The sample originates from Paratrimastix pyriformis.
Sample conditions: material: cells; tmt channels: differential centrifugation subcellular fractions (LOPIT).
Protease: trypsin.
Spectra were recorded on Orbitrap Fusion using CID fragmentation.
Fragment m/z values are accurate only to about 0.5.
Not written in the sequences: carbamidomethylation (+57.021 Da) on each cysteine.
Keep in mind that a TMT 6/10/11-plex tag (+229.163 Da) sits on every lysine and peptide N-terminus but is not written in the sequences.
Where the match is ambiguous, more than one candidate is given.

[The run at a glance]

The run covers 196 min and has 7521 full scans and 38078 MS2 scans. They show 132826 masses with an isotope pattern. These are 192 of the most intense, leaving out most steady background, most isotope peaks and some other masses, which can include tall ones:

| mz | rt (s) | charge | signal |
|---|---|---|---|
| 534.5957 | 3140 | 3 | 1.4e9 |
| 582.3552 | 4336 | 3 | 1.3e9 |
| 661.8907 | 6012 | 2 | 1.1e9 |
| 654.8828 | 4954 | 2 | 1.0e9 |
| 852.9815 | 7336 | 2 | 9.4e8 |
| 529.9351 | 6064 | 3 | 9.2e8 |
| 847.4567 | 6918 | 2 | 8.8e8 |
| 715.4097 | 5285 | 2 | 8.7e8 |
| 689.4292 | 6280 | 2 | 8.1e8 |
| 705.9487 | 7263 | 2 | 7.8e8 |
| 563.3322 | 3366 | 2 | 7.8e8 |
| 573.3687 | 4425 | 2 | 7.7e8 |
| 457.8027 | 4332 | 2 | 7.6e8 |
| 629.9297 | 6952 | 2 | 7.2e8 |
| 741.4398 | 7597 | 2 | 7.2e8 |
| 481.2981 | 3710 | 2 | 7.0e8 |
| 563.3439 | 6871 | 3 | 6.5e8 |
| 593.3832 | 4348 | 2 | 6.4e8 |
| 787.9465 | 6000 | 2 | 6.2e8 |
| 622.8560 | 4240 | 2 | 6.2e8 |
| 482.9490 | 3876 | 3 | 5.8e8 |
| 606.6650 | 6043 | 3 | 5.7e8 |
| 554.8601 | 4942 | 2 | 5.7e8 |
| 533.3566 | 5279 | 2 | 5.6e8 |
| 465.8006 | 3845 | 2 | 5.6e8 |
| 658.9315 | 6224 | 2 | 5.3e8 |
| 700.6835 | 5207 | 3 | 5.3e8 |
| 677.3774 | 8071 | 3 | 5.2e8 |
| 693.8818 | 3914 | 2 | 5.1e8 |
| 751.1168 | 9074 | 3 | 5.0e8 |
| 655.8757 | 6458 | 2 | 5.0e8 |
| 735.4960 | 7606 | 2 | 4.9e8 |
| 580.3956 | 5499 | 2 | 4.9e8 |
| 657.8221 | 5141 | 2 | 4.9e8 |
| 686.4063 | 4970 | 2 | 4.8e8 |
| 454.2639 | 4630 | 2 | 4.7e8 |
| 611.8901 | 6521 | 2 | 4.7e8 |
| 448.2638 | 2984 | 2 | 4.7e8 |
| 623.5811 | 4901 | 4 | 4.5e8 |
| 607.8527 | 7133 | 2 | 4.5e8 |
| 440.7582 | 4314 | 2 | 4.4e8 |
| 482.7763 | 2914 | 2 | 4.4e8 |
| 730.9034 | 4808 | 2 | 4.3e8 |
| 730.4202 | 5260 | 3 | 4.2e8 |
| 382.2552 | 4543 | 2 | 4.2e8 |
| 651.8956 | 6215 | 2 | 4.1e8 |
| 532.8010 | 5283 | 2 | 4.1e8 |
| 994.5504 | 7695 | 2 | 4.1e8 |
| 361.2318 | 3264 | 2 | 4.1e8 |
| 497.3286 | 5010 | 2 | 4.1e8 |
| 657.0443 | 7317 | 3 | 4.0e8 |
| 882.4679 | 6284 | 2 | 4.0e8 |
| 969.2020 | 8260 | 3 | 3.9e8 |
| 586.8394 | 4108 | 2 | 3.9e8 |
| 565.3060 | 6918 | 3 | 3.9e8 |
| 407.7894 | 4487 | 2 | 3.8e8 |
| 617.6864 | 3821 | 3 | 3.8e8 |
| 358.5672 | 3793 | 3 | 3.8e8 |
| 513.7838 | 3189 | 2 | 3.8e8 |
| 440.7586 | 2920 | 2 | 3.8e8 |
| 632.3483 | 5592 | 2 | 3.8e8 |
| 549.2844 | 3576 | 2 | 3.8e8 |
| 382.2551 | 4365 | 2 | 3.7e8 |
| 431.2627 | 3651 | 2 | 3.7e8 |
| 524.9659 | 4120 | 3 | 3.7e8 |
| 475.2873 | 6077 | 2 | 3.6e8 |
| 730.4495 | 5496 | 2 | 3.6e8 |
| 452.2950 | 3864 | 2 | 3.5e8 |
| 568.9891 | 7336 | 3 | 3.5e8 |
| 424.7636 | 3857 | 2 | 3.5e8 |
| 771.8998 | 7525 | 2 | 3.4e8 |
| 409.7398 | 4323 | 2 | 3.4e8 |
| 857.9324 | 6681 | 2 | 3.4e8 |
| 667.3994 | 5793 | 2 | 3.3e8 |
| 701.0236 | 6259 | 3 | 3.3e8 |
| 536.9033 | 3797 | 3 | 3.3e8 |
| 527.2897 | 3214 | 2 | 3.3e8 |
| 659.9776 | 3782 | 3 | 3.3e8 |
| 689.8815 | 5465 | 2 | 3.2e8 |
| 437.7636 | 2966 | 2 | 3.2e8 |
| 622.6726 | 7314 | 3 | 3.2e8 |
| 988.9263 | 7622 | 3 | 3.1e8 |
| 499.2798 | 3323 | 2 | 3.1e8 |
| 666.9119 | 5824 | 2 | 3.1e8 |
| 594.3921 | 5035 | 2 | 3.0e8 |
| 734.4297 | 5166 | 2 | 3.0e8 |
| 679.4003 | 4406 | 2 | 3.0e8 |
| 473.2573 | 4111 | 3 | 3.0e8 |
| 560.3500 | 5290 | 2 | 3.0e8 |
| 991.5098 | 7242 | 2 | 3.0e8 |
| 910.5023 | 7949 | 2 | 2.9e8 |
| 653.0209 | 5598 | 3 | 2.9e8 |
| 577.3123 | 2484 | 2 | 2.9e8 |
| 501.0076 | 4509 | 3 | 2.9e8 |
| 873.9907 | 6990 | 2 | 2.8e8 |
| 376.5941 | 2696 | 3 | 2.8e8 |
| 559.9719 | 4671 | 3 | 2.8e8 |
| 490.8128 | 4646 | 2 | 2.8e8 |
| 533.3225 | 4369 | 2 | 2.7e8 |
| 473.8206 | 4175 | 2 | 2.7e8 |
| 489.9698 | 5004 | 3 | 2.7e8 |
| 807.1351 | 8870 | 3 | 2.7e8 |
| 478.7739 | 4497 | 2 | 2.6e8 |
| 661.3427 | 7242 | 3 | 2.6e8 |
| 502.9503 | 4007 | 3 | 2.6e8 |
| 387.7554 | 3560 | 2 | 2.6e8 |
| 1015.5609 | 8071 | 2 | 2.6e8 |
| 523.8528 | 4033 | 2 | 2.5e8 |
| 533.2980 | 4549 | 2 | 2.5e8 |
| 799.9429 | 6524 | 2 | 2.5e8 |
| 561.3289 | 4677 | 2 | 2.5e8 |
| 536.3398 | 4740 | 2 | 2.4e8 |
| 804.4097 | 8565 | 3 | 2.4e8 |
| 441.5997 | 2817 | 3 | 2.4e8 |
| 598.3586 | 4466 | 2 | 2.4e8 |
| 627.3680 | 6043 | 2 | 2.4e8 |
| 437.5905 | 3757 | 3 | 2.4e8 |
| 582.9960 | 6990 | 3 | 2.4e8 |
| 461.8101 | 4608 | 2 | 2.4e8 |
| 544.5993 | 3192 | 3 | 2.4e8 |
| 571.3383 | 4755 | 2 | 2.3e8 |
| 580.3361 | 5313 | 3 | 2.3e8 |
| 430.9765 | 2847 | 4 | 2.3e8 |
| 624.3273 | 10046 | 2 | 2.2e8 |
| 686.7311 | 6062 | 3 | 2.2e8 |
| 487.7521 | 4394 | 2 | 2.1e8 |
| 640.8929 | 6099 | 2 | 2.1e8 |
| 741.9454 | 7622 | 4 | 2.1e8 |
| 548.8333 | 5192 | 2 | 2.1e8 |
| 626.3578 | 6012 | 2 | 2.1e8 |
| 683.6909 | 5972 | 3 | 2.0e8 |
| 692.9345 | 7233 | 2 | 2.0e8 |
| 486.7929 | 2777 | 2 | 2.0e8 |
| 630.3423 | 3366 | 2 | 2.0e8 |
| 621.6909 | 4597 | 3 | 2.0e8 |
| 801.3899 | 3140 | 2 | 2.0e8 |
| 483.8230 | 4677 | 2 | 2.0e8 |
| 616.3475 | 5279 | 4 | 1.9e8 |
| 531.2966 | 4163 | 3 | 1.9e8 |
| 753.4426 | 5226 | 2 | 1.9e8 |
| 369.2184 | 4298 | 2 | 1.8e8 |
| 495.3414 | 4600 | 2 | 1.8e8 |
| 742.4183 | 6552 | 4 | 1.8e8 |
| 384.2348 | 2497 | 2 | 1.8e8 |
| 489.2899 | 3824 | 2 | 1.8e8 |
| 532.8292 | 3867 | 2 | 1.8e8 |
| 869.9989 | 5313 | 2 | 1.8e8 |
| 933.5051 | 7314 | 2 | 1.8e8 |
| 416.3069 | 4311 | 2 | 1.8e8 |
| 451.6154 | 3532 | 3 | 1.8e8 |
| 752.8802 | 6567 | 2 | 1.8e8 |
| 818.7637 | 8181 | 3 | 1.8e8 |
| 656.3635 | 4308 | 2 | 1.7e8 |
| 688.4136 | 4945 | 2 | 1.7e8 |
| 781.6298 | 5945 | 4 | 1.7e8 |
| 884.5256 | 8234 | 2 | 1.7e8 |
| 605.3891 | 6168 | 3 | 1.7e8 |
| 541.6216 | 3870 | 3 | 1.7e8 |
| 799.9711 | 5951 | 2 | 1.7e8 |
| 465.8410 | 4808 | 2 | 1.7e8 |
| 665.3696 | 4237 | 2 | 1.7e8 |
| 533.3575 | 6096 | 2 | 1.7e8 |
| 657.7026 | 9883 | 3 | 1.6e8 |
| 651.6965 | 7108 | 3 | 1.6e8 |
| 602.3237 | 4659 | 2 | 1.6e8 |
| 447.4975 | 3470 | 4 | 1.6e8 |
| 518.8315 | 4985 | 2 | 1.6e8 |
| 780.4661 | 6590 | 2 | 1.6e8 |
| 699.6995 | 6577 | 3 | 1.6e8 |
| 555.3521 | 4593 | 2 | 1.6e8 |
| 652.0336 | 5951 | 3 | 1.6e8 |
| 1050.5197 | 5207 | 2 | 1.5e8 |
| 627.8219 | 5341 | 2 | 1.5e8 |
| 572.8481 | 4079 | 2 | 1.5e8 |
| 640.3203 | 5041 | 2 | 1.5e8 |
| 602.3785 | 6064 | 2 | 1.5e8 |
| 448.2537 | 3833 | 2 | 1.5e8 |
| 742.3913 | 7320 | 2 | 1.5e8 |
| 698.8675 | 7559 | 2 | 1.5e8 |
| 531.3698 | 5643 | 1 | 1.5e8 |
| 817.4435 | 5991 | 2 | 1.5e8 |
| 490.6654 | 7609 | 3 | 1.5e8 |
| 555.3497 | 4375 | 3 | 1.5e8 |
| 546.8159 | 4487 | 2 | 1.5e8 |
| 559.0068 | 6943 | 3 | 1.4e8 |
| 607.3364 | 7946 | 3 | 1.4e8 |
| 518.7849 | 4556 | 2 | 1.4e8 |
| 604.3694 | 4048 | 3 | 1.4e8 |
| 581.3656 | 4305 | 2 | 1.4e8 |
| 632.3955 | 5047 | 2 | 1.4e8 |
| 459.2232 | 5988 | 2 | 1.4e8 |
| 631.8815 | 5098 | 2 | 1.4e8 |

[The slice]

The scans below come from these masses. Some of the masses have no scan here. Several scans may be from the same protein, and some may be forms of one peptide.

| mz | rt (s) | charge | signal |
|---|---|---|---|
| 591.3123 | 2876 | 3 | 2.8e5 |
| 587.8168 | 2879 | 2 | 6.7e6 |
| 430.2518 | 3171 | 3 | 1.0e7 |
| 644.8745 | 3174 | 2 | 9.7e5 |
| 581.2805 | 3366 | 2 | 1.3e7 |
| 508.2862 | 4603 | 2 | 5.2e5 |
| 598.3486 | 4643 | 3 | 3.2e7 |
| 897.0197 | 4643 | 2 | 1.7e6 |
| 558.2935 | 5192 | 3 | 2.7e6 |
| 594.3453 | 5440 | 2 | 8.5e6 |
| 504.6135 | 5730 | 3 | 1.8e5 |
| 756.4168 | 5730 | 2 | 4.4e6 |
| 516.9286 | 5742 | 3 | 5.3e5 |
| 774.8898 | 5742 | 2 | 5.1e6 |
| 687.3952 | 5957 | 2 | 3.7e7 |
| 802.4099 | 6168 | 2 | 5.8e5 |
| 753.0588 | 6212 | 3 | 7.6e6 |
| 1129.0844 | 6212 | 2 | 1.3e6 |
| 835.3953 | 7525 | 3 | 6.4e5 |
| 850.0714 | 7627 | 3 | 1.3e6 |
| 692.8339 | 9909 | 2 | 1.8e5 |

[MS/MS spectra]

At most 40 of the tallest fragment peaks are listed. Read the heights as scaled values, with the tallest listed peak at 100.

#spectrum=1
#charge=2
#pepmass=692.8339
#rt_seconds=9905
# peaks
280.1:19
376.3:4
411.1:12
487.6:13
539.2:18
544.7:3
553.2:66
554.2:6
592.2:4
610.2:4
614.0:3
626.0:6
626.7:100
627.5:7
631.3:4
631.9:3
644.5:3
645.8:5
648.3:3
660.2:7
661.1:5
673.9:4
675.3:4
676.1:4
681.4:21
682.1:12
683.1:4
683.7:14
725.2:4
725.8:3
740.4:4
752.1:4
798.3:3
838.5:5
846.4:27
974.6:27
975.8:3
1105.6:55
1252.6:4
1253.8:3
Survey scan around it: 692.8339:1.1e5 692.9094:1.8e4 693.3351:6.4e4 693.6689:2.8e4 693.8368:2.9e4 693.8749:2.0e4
Proposed peptide: GMELWQMFN
Confidence: 0.99
Source protein: Serine/threonine-protein phosphatase (PAPYR_7373, A0ABQ8UFR1)
Explained peaks:
  280.1 y2 +FN
  411.1 y3 +M
  539.2 y4 +Q
  725.2 y5 +W
  838.5 y6 +L
  660.2 b4
  846.4 b5 +W
  974.6 b6 +Q
  1105.6 b7 +M
  1252.6 b8 +F
  683.7 prec-H2O(2+)
  1253.8 b8 13C

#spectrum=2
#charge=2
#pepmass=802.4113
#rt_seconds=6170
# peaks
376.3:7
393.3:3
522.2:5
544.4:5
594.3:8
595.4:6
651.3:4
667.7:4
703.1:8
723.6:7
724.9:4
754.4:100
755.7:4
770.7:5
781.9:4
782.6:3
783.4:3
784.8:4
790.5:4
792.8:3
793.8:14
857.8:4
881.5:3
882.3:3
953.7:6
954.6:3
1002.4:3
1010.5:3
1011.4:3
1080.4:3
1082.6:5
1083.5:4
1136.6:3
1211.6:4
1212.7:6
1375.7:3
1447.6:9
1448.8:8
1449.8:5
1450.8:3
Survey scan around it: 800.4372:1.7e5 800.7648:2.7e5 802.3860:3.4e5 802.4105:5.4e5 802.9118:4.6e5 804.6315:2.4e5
Proposed peptide: YEEMVQ(+0.98)SMK
Confidence: 0.98
Source protein: 14-3-3 protein epsilon (PAPYR_2795, A0ABQ8UP39)
Explained peaks:
  376.3 y1 +K
  594.3 y3 +SM
  953.7 y6 +MVQ(+0.98)
  1082.6 y7 +E
  393.3 b1 +Y
  522.2 b2 +E
  651.3 b3 +E
  881.5 b5 +MV
  1010.5 b6 +Q(+0.98)
  1080.4 b7-NH3
  754.4 a4
  954.6 y6 13C
  1083.5 y7 13C

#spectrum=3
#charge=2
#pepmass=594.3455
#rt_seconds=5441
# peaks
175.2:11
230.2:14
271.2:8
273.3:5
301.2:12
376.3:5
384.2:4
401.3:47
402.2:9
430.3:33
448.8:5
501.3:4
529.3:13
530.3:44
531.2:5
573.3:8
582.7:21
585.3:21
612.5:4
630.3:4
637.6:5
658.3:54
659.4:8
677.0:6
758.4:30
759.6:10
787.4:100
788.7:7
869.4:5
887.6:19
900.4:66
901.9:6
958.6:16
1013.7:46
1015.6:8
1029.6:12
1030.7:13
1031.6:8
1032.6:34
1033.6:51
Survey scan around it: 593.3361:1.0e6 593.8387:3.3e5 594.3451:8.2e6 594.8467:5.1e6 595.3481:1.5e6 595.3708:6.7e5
Proposed peptide: AEVEEILR
Confidence: 0.99
Source protein: DEAD-box ATP-dependent RNA helicase 28 (PAPYR_582, A0ABQ8UTZ3)
Explained peaks:
  175.2 y1 +R
  401.3 y3 +IL
  530.3 y4 +E
  659.4 y5 +E
  758.4 y6 +V
  887.6 y7 +E
  301.2 b1 +A
  430.3 b2 +E
  529.3 b3 +V
  658.3 b4 +E
  787.4 b5 +E
  900.4 b6 +I
  1013.7 b7 +L
  271.2 y2-NH3
  384.2 y3-NH3
  869.4 y7-H2O
  273.3 a1
  501.3 a3
  630.3 a4
  585.3 prec-H2O(2+)
  531.2 y4 13C
  759.6 y6 13C

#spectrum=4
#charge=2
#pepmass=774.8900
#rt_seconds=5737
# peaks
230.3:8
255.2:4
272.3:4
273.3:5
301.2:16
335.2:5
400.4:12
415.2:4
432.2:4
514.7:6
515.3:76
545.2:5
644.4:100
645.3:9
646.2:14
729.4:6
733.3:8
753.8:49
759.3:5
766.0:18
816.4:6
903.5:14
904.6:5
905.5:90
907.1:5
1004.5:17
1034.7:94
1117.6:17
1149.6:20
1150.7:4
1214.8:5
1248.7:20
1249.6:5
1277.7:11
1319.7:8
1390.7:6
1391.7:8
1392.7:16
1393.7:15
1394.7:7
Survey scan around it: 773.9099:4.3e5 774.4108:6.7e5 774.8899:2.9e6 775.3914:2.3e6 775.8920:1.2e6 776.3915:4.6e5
Proposed peptide: AVDMSGDVLCPR
Confidence: 0.99
Source protein: Serine/threonine-protein phosphatase (PAPYR_7373, A0ABQ8UFR1)
Explained peaks:
  272.3 y2 +PR
  432.2 y3 +C
  545.2 y4 +L
  644.4 y5 +V
  759.3 y6 +D
  816.4 y7 +G
  903.5 y8 +S
  1034.7 y9 +M
  1149.6 y10 +D
  1248.7 y11 +V
  301.2 b1 +A
  400.4 b2 +V
  515.3 b3 +D
  646.2 b4 +M
  733.3 b5 +S
  905.5 b7 +GD
  1004.5 b8 +V
  1117.6 b9 +L
  1277.7 b10 +C
  255.2 y2-NH3
  415.2 y3-NH3
  273.3 a1
  766.0 prec-H2O(2+)
  645.3 y5 13C
  904.6 y8 13C
  1150.7 y10 13C

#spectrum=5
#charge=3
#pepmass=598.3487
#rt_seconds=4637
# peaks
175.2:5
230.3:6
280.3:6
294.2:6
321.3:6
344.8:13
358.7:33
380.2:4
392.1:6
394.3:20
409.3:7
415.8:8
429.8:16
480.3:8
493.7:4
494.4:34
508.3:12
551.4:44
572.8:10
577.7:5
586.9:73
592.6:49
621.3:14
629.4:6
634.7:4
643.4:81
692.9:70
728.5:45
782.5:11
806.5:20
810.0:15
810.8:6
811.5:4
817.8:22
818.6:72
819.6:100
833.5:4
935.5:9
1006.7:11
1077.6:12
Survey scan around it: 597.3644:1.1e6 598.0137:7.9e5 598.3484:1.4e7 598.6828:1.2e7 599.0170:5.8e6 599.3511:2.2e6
Proposed peptide: KEAAENALVAYR
Confidence: 0.99
Source protein: 14-3-3 protein epsilon (PAPYR_2795, A0ABQ8UP39)
Explained peaks:
  175.2 y1 +R
  409.3 y3 +AY
  508.3 y4 +V
  621.3 y5 +L
  806.5 y7 +NA
  935.5 y8 +E
  1006.7 y9 +A
  1077.6 y10 +A
  294.2 b1(2+) +K
  358.7 b2(2+) +E
  394.3 b3(2+) +A
  429.8 b4(2+) +A
  494.4 b5(2+) +E
  551.4 b6(2+) +N
  586.9 b7(2+) +A
  643.4 b8(2+) +L
  692.9 b9(2+) +V
  728.5 b10(2+) +A
  810.0 b11(2+) +Y
  321.3 y2-NH3
  392.1 y3-NH3
  592.6 prec-H2O(3+)

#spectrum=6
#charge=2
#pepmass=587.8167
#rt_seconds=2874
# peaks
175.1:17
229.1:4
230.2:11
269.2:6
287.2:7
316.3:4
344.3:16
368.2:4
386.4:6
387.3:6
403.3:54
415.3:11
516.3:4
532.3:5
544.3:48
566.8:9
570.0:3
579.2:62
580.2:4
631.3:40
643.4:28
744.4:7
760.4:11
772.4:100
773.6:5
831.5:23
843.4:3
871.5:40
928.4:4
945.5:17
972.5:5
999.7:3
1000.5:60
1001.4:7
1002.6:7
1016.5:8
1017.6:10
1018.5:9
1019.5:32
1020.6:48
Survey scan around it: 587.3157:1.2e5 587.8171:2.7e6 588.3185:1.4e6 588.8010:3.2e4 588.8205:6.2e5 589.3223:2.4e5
Proposed peptide: NAEVEVER
Confidence: 0.99
Source protein: DEAD-box ATP-dependent RNA helicase 28 (PAPYR_582, A0ABQ8UTZ3)
Explained peaks:
  175.1 y1 +R
  403.3 y3 +VE
  532.3 y4 +E
  631.3 y5 +V
  760.4 y6 +E
  831.5 y7 +A
  344.3 b1 +N
  415.3 b2 +A
  544.3 b3 +E
  643.4 b4 +V
  772.4 b5 +E
  871.5 b6 +V
  1000.5 b7 +E
  287.2 y2-NH3
  316.3 a1
  516.3 a3
  744.4 a5
  843.4 a6
  972.5 a7
  579.2 prec-H2O(2+)
  773.6 b5 13C
  1001.4 b7 13C

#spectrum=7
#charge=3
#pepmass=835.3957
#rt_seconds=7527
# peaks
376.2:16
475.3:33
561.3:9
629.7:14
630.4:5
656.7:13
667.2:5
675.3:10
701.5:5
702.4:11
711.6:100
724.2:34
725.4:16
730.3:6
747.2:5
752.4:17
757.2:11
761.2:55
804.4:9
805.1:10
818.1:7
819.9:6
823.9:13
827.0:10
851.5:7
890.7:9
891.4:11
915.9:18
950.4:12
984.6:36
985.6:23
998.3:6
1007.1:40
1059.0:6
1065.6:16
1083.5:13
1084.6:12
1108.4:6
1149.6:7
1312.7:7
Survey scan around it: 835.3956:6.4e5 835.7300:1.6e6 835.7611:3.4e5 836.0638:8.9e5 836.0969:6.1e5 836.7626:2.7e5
Proposed peptide: CGNPVTDGNNYVFLGDYVDR
Confidence: 0.90
Source protein: Serine/threonine-protein phosphatase (PAPYR_7373, A0ABQ8UFR1)
Explained peaks:
  667.2 y5
  724.2 y6 +G
  984.6 y8 +FL
  1083.5 y9 +V
  823.9 y14(2+)
  561.3 b3 +CGN
  757.2 b5 +PV
  629.7 b10(2+)
  711.6 b11(2+) +Y
  761.2 b12(2+) +V
  891.4 b14(2+) +FL
  1059.0 b17(2+) +GDY
  1108.4 b18(2+) +V
  1065.6 y9-H2O
  702.4 b11-H2O(2+)
  725.4 y6 13C
  985.6 y8 13C

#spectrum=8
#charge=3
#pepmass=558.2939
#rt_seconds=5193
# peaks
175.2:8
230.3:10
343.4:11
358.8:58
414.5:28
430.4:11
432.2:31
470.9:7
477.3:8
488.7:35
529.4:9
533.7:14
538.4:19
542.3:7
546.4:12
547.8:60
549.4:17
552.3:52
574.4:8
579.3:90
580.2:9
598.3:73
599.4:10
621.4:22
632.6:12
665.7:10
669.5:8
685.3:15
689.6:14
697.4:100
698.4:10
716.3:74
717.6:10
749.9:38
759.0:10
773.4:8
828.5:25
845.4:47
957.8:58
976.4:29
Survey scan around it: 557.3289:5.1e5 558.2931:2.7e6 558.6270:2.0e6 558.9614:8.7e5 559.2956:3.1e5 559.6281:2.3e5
Proposed peptide: ISPAVMEHFQER
Confidence: 0.99
Source protein: DEAD-box ATP-dependent RNA helicase 28 (PAPYR_582, A0ABQ8UTZ3)
Explained peaks:
  175.2 y1 +R
  432.2 y3 +QE
  579.3 y4 +F
  716.3 y5 +H
  358.8 y5(2+)
  845.4 y6 +E
  976.4 y7 +M
  488.7 y7(2+)
  538.4 y8(2+) +V
  665.7 y11(2+) +SPA
  430.4 b2 +IS
  598.3 b4 +PA
  697.4 b5 +V
  828.5 b6 +M
  547.8 b8(2+) +EH
  621.4 b9(2+) +F
  685.3 b10(2+) +Q
  749.9 b11(2+) +E
  529.4 y8-H2O(2+)
  552.3 prec-H2O(3+)
  580.2 y4 13C
  599.4 b4 13C
  698.4 b5 13C

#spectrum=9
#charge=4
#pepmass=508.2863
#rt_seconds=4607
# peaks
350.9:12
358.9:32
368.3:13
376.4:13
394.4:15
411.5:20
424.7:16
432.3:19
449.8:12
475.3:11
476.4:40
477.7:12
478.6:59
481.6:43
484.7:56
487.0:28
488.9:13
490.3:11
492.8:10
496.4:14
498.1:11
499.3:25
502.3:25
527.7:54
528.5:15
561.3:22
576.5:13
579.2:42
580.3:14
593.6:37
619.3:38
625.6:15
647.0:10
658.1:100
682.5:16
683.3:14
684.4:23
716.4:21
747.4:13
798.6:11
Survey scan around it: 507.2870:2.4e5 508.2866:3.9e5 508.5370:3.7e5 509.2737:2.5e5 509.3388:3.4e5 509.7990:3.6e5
Compared with scan 8, this peptide measures about 357.26 Da heavier. Shared peaks include scan 8's y3, y4, y5, y5(2+) and y7(2+).
Proposed peptide: KISPAVMEHFQER
Confidence: 0.95
Source protein: DEAD-box ATP-dependent RNA helicase 28 (PAPYR_582, A0ABQ8UTZ3)
Explained peaks:
  432.3 y3 +QER
  579.2 y4 +F
  716.4 y5 +H
  358.9 y5(2+)
  488.9 y7(2+) +ME
  350.9 b2(2+) +KI
  394.4 b3(2+) +S
  478.6 b5(2+) +PA
  527.7 b6(2+) +V
  593.6 b7(2+) +M
  658.1 b8(2+) +E
  484.7 b9(3+) +H
  561.3 y4-H2O
  682.5 b2-H2O
  580.3 y4 13C

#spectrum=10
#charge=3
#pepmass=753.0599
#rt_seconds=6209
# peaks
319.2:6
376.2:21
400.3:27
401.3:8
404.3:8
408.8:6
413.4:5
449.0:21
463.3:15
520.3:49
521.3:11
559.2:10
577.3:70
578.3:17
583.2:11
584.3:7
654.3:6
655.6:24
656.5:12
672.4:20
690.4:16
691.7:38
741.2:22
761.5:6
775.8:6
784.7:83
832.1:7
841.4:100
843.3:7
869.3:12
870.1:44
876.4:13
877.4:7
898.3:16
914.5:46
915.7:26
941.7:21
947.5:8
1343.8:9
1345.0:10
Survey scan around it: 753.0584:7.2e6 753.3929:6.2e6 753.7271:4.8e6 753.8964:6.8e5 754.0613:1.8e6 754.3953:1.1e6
Proposed peptide: AVPSASTAPLDAADAIGGSGGSR
Confidence: 0.99
Source protein: Serine/threonine-protein phosphatase (PAPYR_7373, A0ABQ8UFR1)
Explained peaks:
  319.2 y3 +GSR
  376.2 y4 +G
  463.3 y5 +S
  520.3 y6 +G
  577.3 y7 +G
  690.4 y8 +I
  761.5 y9 +A
  876.4 y10 +D
  947.5 y11 +A
  400.3 b2 +AV
  914.5 b8
  691.7 b13(2+)
  784.7 b15(2+) +DA
  841.4 b16(2+) +I
  869.3 b17(2+) +G
  898.3 b18(2+) +G
  941.7 b19(2+) +S
  832.1 b16-H2O(2+)
  672.4 y15(2+) or y8-H2O
  401.3 b2 13C
  521.3 y6 13C
  578.3 y7 13C
  877.4 y10 13C
  915.7 b8 13C

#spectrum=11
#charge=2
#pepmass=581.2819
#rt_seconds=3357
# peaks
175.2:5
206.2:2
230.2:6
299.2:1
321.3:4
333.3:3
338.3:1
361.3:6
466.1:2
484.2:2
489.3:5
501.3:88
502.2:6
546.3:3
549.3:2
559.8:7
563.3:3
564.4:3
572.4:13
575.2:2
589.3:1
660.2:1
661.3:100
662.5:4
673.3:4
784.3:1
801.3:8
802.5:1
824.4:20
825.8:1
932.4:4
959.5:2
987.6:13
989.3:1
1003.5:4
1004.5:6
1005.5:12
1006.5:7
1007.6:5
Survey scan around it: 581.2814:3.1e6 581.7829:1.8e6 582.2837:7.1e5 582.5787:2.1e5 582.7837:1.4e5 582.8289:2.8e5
Proposed peptide: MQGDYYR
Confidence: 0.99
Source protein: 14-3-3 protein epsilon (PAPYR_2795, A0ABQ8UP39)
Explained peaks:
  175.2 y1 +R
  338.3 y2 +Y
  501.3 y3 +Y
  673.3 y5 +GD
  801.3 y6 +Q
  361.3 b1 +M
  489.3 b2 +Q
  546.3 b3 +G
  661.3 b4 +D
  824.4 b5 +Y
  987.6 b6 +Y
  321.3 y2-NH3
  484.2 y3-NH3
  333.3 a1
  959.5 a6
  572.4 prec-H2O(2+)
  502.2 y3 13C
  662.5 b4 13C

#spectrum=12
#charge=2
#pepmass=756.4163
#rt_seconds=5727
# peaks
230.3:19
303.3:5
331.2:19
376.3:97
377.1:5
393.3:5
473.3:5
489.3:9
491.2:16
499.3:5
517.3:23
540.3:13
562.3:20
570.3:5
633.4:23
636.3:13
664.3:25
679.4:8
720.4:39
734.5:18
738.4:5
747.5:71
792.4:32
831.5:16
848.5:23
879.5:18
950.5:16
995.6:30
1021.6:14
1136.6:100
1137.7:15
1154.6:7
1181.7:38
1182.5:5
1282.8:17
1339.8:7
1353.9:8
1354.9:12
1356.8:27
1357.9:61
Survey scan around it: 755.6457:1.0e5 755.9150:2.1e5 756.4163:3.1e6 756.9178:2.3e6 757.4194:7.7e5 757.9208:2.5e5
Proposed peptide: TWFQSAADK
Confidence: 0.99
Source protein: DEAD-box ATP-dependent RNA helicase 28 (PAPYR_582, A0ABQ8UTZ3)
Explained peaks:
  376.3 y1 +K
  491.2 y2 +D
  562.3 y3 +A
  633.4 y4 +A
  720.4 y5 +S
  848.5 y6 +Q
  995.6 y7 +F
  1181.7 y8 +W
  331.2 b1 +T
  517.3 b2 +W
  664.3 b3 +F
  792.4 b4 +Q
  879.5 b5 +S
  950.5 b6 +A
  1021.6 b7 +A
  1136.6 b8 +D
  473.3 y2-H2O
  831.5 y6-NH3
  499.3 b2-H2O
  303.3 a1
  489.3 a2
  636.3 a3
  747.5 prec-H2O(2+)
  377.1 y1 13C
  1137.7 b8 13C
  1182.5 y8 13C

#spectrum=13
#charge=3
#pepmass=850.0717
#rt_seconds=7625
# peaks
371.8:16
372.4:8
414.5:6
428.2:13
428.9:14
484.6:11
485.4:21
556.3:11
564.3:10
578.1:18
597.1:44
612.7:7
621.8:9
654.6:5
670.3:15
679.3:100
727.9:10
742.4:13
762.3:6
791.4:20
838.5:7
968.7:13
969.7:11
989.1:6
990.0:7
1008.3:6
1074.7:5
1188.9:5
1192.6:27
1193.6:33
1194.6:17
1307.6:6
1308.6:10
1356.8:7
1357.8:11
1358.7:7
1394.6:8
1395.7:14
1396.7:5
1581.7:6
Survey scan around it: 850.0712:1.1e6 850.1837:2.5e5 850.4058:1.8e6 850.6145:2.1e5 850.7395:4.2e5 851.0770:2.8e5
Proposed peptide: LFHDLLWSDPSSCEDDVQR
Confidence: 0.90
Source protein: Serine/threonine-protein phosphatase (PAPYR_7373, A0ABQ8UFR1)
Explained peaks:
  1008.3 y8
  1192.6 y10 +PS
  597.1 y10(2+)
  1307.6 y11 +D
  654.6 y11(2+)
  1394.6 y12 +S
  742.4 b4
  371.8 b4(2+)
  428.2 b5(2+) +L
  968.7 b6 +L
  578.1 b7(2+) +W
  621.8 b8(2+) +S
  1356.8 b9 +D
  679.3 b9(2+)
  727.9 b10(2+) +P
  670.3 b9-H2O(2+) or b9-NH3(2+)

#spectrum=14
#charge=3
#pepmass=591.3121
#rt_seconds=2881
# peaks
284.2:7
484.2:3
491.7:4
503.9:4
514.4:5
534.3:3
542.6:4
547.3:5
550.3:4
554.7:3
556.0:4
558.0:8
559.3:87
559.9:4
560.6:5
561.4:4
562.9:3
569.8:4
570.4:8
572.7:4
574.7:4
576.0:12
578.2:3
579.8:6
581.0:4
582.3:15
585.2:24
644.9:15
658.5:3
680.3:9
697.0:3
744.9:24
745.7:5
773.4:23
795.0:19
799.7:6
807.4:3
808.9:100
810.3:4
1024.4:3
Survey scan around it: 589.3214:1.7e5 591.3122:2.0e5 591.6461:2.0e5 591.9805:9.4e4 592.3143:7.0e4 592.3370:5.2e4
Proposed peptide: AEEVSGEKAEGAH
Confidence: 0.99
Source protein: 14-3-3 protein epsilon (PAPYR_2795, A0ABQ8UP39)
Explained peaks:
  284.2 y3 +GAH
  484.2 y5 +AE
  514.4 y8(2+) +GEK
  558.0 y9(2+) +S
  559.3 b3 +AEE
  658.5 b4 +V
  644.9 b8(2+)
  680.3 b9(2+) +A
  744.9 b10(2+) +E
  773.4 b11(2+) +G
  808.9 b12(2+) +A
  585.2 prec-H2O(3+)

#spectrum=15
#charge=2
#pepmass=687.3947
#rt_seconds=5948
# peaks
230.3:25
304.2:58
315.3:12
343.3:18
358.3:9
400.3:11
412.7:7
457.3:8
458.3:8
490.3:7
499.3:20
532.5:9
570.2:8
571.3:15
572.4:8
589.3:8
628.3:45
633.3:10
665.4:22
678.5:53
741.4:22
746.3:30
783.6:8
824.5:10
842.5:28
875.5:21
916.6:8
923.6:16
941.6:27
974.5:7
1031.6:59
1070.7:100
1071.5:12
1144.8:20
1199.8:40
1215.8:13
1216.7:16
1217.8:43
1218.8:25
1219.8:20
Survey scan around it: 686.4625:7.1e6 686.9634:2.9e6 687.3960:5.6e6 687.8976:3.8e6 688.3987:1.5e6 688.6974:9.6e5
Proposed peptide: LGVELTVEER
Confidence: 0.99
Source protein: 14-3-3 protein epsilon (PAPYR_2795, A0ABQ8UP39)
Explained peaks:
  304.2 y2 +ER
  532.5 y4 +VE
  633.3 y5 +T
  746.3 y6 +L
  875.5 y7 +E
  974.5 y8 +V
  1031.6 y9 +G
  343.3 b1 +L
  400.3 b2 +G
  499.3 b3 +V
  628.3 b4 +E
  741.4 b5 +L
  842.5 b6 +T
  941.6 b7 +V
  1070.7 b8 +E
  1199.8 b9 +E
  824.5 b6-H2O
  923.6 b7-H2O
  315.3 a1
  678.5 prec-H2O(2+)
  1071.5 b8 13C

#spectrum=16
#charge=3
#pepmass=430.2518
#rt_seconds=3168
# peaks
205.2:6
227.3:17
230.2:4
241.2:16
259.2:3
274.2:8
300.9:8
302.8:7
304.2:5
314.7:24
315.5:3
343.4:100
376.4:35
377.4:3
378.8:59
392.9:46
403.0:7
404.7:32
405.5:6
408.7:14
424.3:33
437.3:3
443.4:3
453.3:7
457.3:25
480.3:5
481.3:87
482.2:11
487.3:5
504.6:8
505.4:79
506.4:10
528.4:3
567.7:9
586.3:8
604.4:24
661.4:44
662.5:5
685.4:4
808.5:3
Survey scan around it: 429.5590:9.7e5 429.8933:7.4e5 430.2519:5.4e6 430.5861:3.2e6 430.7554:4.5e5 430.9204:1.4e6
Proposed peptide: GGHFGVEK
Confidence: 0.99
Source protein: DEAD-box ATP-dependent RNA helicase 28 (PAPYR_582, A0ABQ8UTZ3)
Explained peaks:
  376.4 y1 +K
  505.4 y2 +E
  604.4 y3 +V
  302.8 y3(2+)
  661.4 y4 +G
  808.5 y5 +F
  404.7 y5(2+)
  481.3 b3 +GGH
  241.2 b3(2+)
  314.7 b4(2+) +F
  685.4 b5 +G
  343.4 b5(2+)
  392.9 b6(2+) +V
  457.3 b7(2+) +E
  487.3 y2-H2O
  586.3 y3-H2O
  259.2 a1
  453.3 a3
  424.3 prec-H2O(3+)
  377.4 y1 13C
  482.2 b3 13C
  506.4 y2 13C
  662.5 y4 13C

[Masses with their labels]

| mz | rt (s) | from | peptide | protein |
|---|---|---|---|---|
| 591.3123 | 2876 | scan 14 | AEEVSGEKAEGAH | 14-3-3 protein epsilon (A0ABQ8UP39) |
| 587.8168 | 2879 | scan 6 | NAEVEVER | DEAD-box ATP-dependent RNA helicase 28 (A0ABQ8UTZ3) |
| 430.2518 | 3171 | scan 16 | GGHFGVEK | DEAD-box ATP-dependent RNA helicase 28 (A0ABQ8UTZ3) |
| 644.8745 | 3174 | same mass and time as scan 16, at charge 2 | GGHFGVEK | DEAD-box ATP-dependent RNA helicase 28 (A0ABQ8UTZ3) |
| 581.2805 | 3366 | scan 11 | MQGDYYR | 14-3-3 protein epsilon (A0ABQ8UP39) |
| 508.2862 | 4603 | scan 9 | KISPAVMEHFQER | DEAD-box ATP-dependent RNA helicase 28 (A0ABQ8UTZ3) |
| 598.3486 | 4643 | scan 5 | KEAAENALVAYR | 14-3-3 protein epsilon (A0ABQ8UP39) |
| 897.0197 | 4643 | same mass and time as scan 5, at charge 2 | KEAAENALVAYR | 14-3-3 protein epsilon (A0ABQ8UP39) |
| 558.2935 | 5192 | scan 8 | ISPAVMEHFQER | DEAD-box ATP-dependent RNA helicase 28 (A0ABQ8UTZ3) |
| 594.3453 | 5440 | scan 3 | AEVEEILR | DEAD-box ATP-dependent RNA helicase 28 (A0ABQ8UTZ3) |
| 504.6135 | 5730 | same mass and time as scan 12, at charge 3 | TWFQSAADK | DEAD-box ATP-dependent RNA helicase 28 (A0ABQ8UTZ3) |
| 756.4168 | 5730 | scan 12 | TWFQSAADK | DEAD-box ATP-dependent RNA helicase 28 (A0ABQ8UTZ3) |
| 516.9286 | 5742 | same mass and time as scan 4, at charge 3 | AVDMSGDVLCPR | Serine/threonine-protein phosphatase (A0ABQ8UFR1) |
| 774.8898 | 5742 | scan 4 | AVDMSGDVLCPR | Serine/threonine-protein phosphatase (A0ABQ8UFR1) |
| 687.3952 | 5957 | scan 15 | LGVELTVEER | 14-3-3 protein epsilon (A0ABQ8UP39) |
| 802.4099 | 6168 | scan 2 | YEEMVQ(+0.98)SMK | 14-3-3 protein epsilon (A0ABQ8UP39) |
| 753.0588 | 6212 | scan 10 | AVPSASTAPLDAADAIGGSGGSR | Serine/threonine-protein phosphatase (A0ABQ8UFR1) |
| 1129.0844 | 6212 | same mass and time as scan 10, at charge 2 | AVPSASTAPLDAADAIGGSGGSR | Serine/threonine-protein phosphatase (A0ABQ8UFR1) |
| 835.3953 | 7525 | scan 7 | CGNPVTDGNNYVFLGDYVDR | Serine/threonine-protein phosphatase (A0ABQ8UFR1) |
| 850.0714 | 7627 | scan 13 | LFHDLLWSDPSSCEDDVQR | Serine/threonine-protein phosphatase (A0ABQ8UFR1) |
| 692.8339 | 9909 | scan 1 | GMELWQMFN | Serine/threonine-protein phosphatase (A0ABQ8UFR1) |

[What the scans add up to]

- Scans 1, 4, 7, 10 and 13: 5 peptides of Serine/threonine-protein phosphatase (PAPYR_7373, A0ABQ8UFR1). These scans cover residues 294-305, 335-357, 552-571, 624-632 and 683-701 of its 844 residues.
- Scans 2, 5, 11, 14 and 15: 5 peptides of 14-3-3 protein epsilon (PAPYR_2795, A0ABQ8UP39). These scans cover residues 22-30, 35-44, 126-132, 144-155 and 254-266 of its 266 residues.
- Scans 3, 6, 8, 9, 12 and 16: 6 peptides of DEAD-box ATP-dependent RNA helicase 28 (PAPYR_582, A0ABQ8UTZ3). These scans cover residues 380-387, 584-596, 619-626, 644-652 and 788-795 of its 813 residues.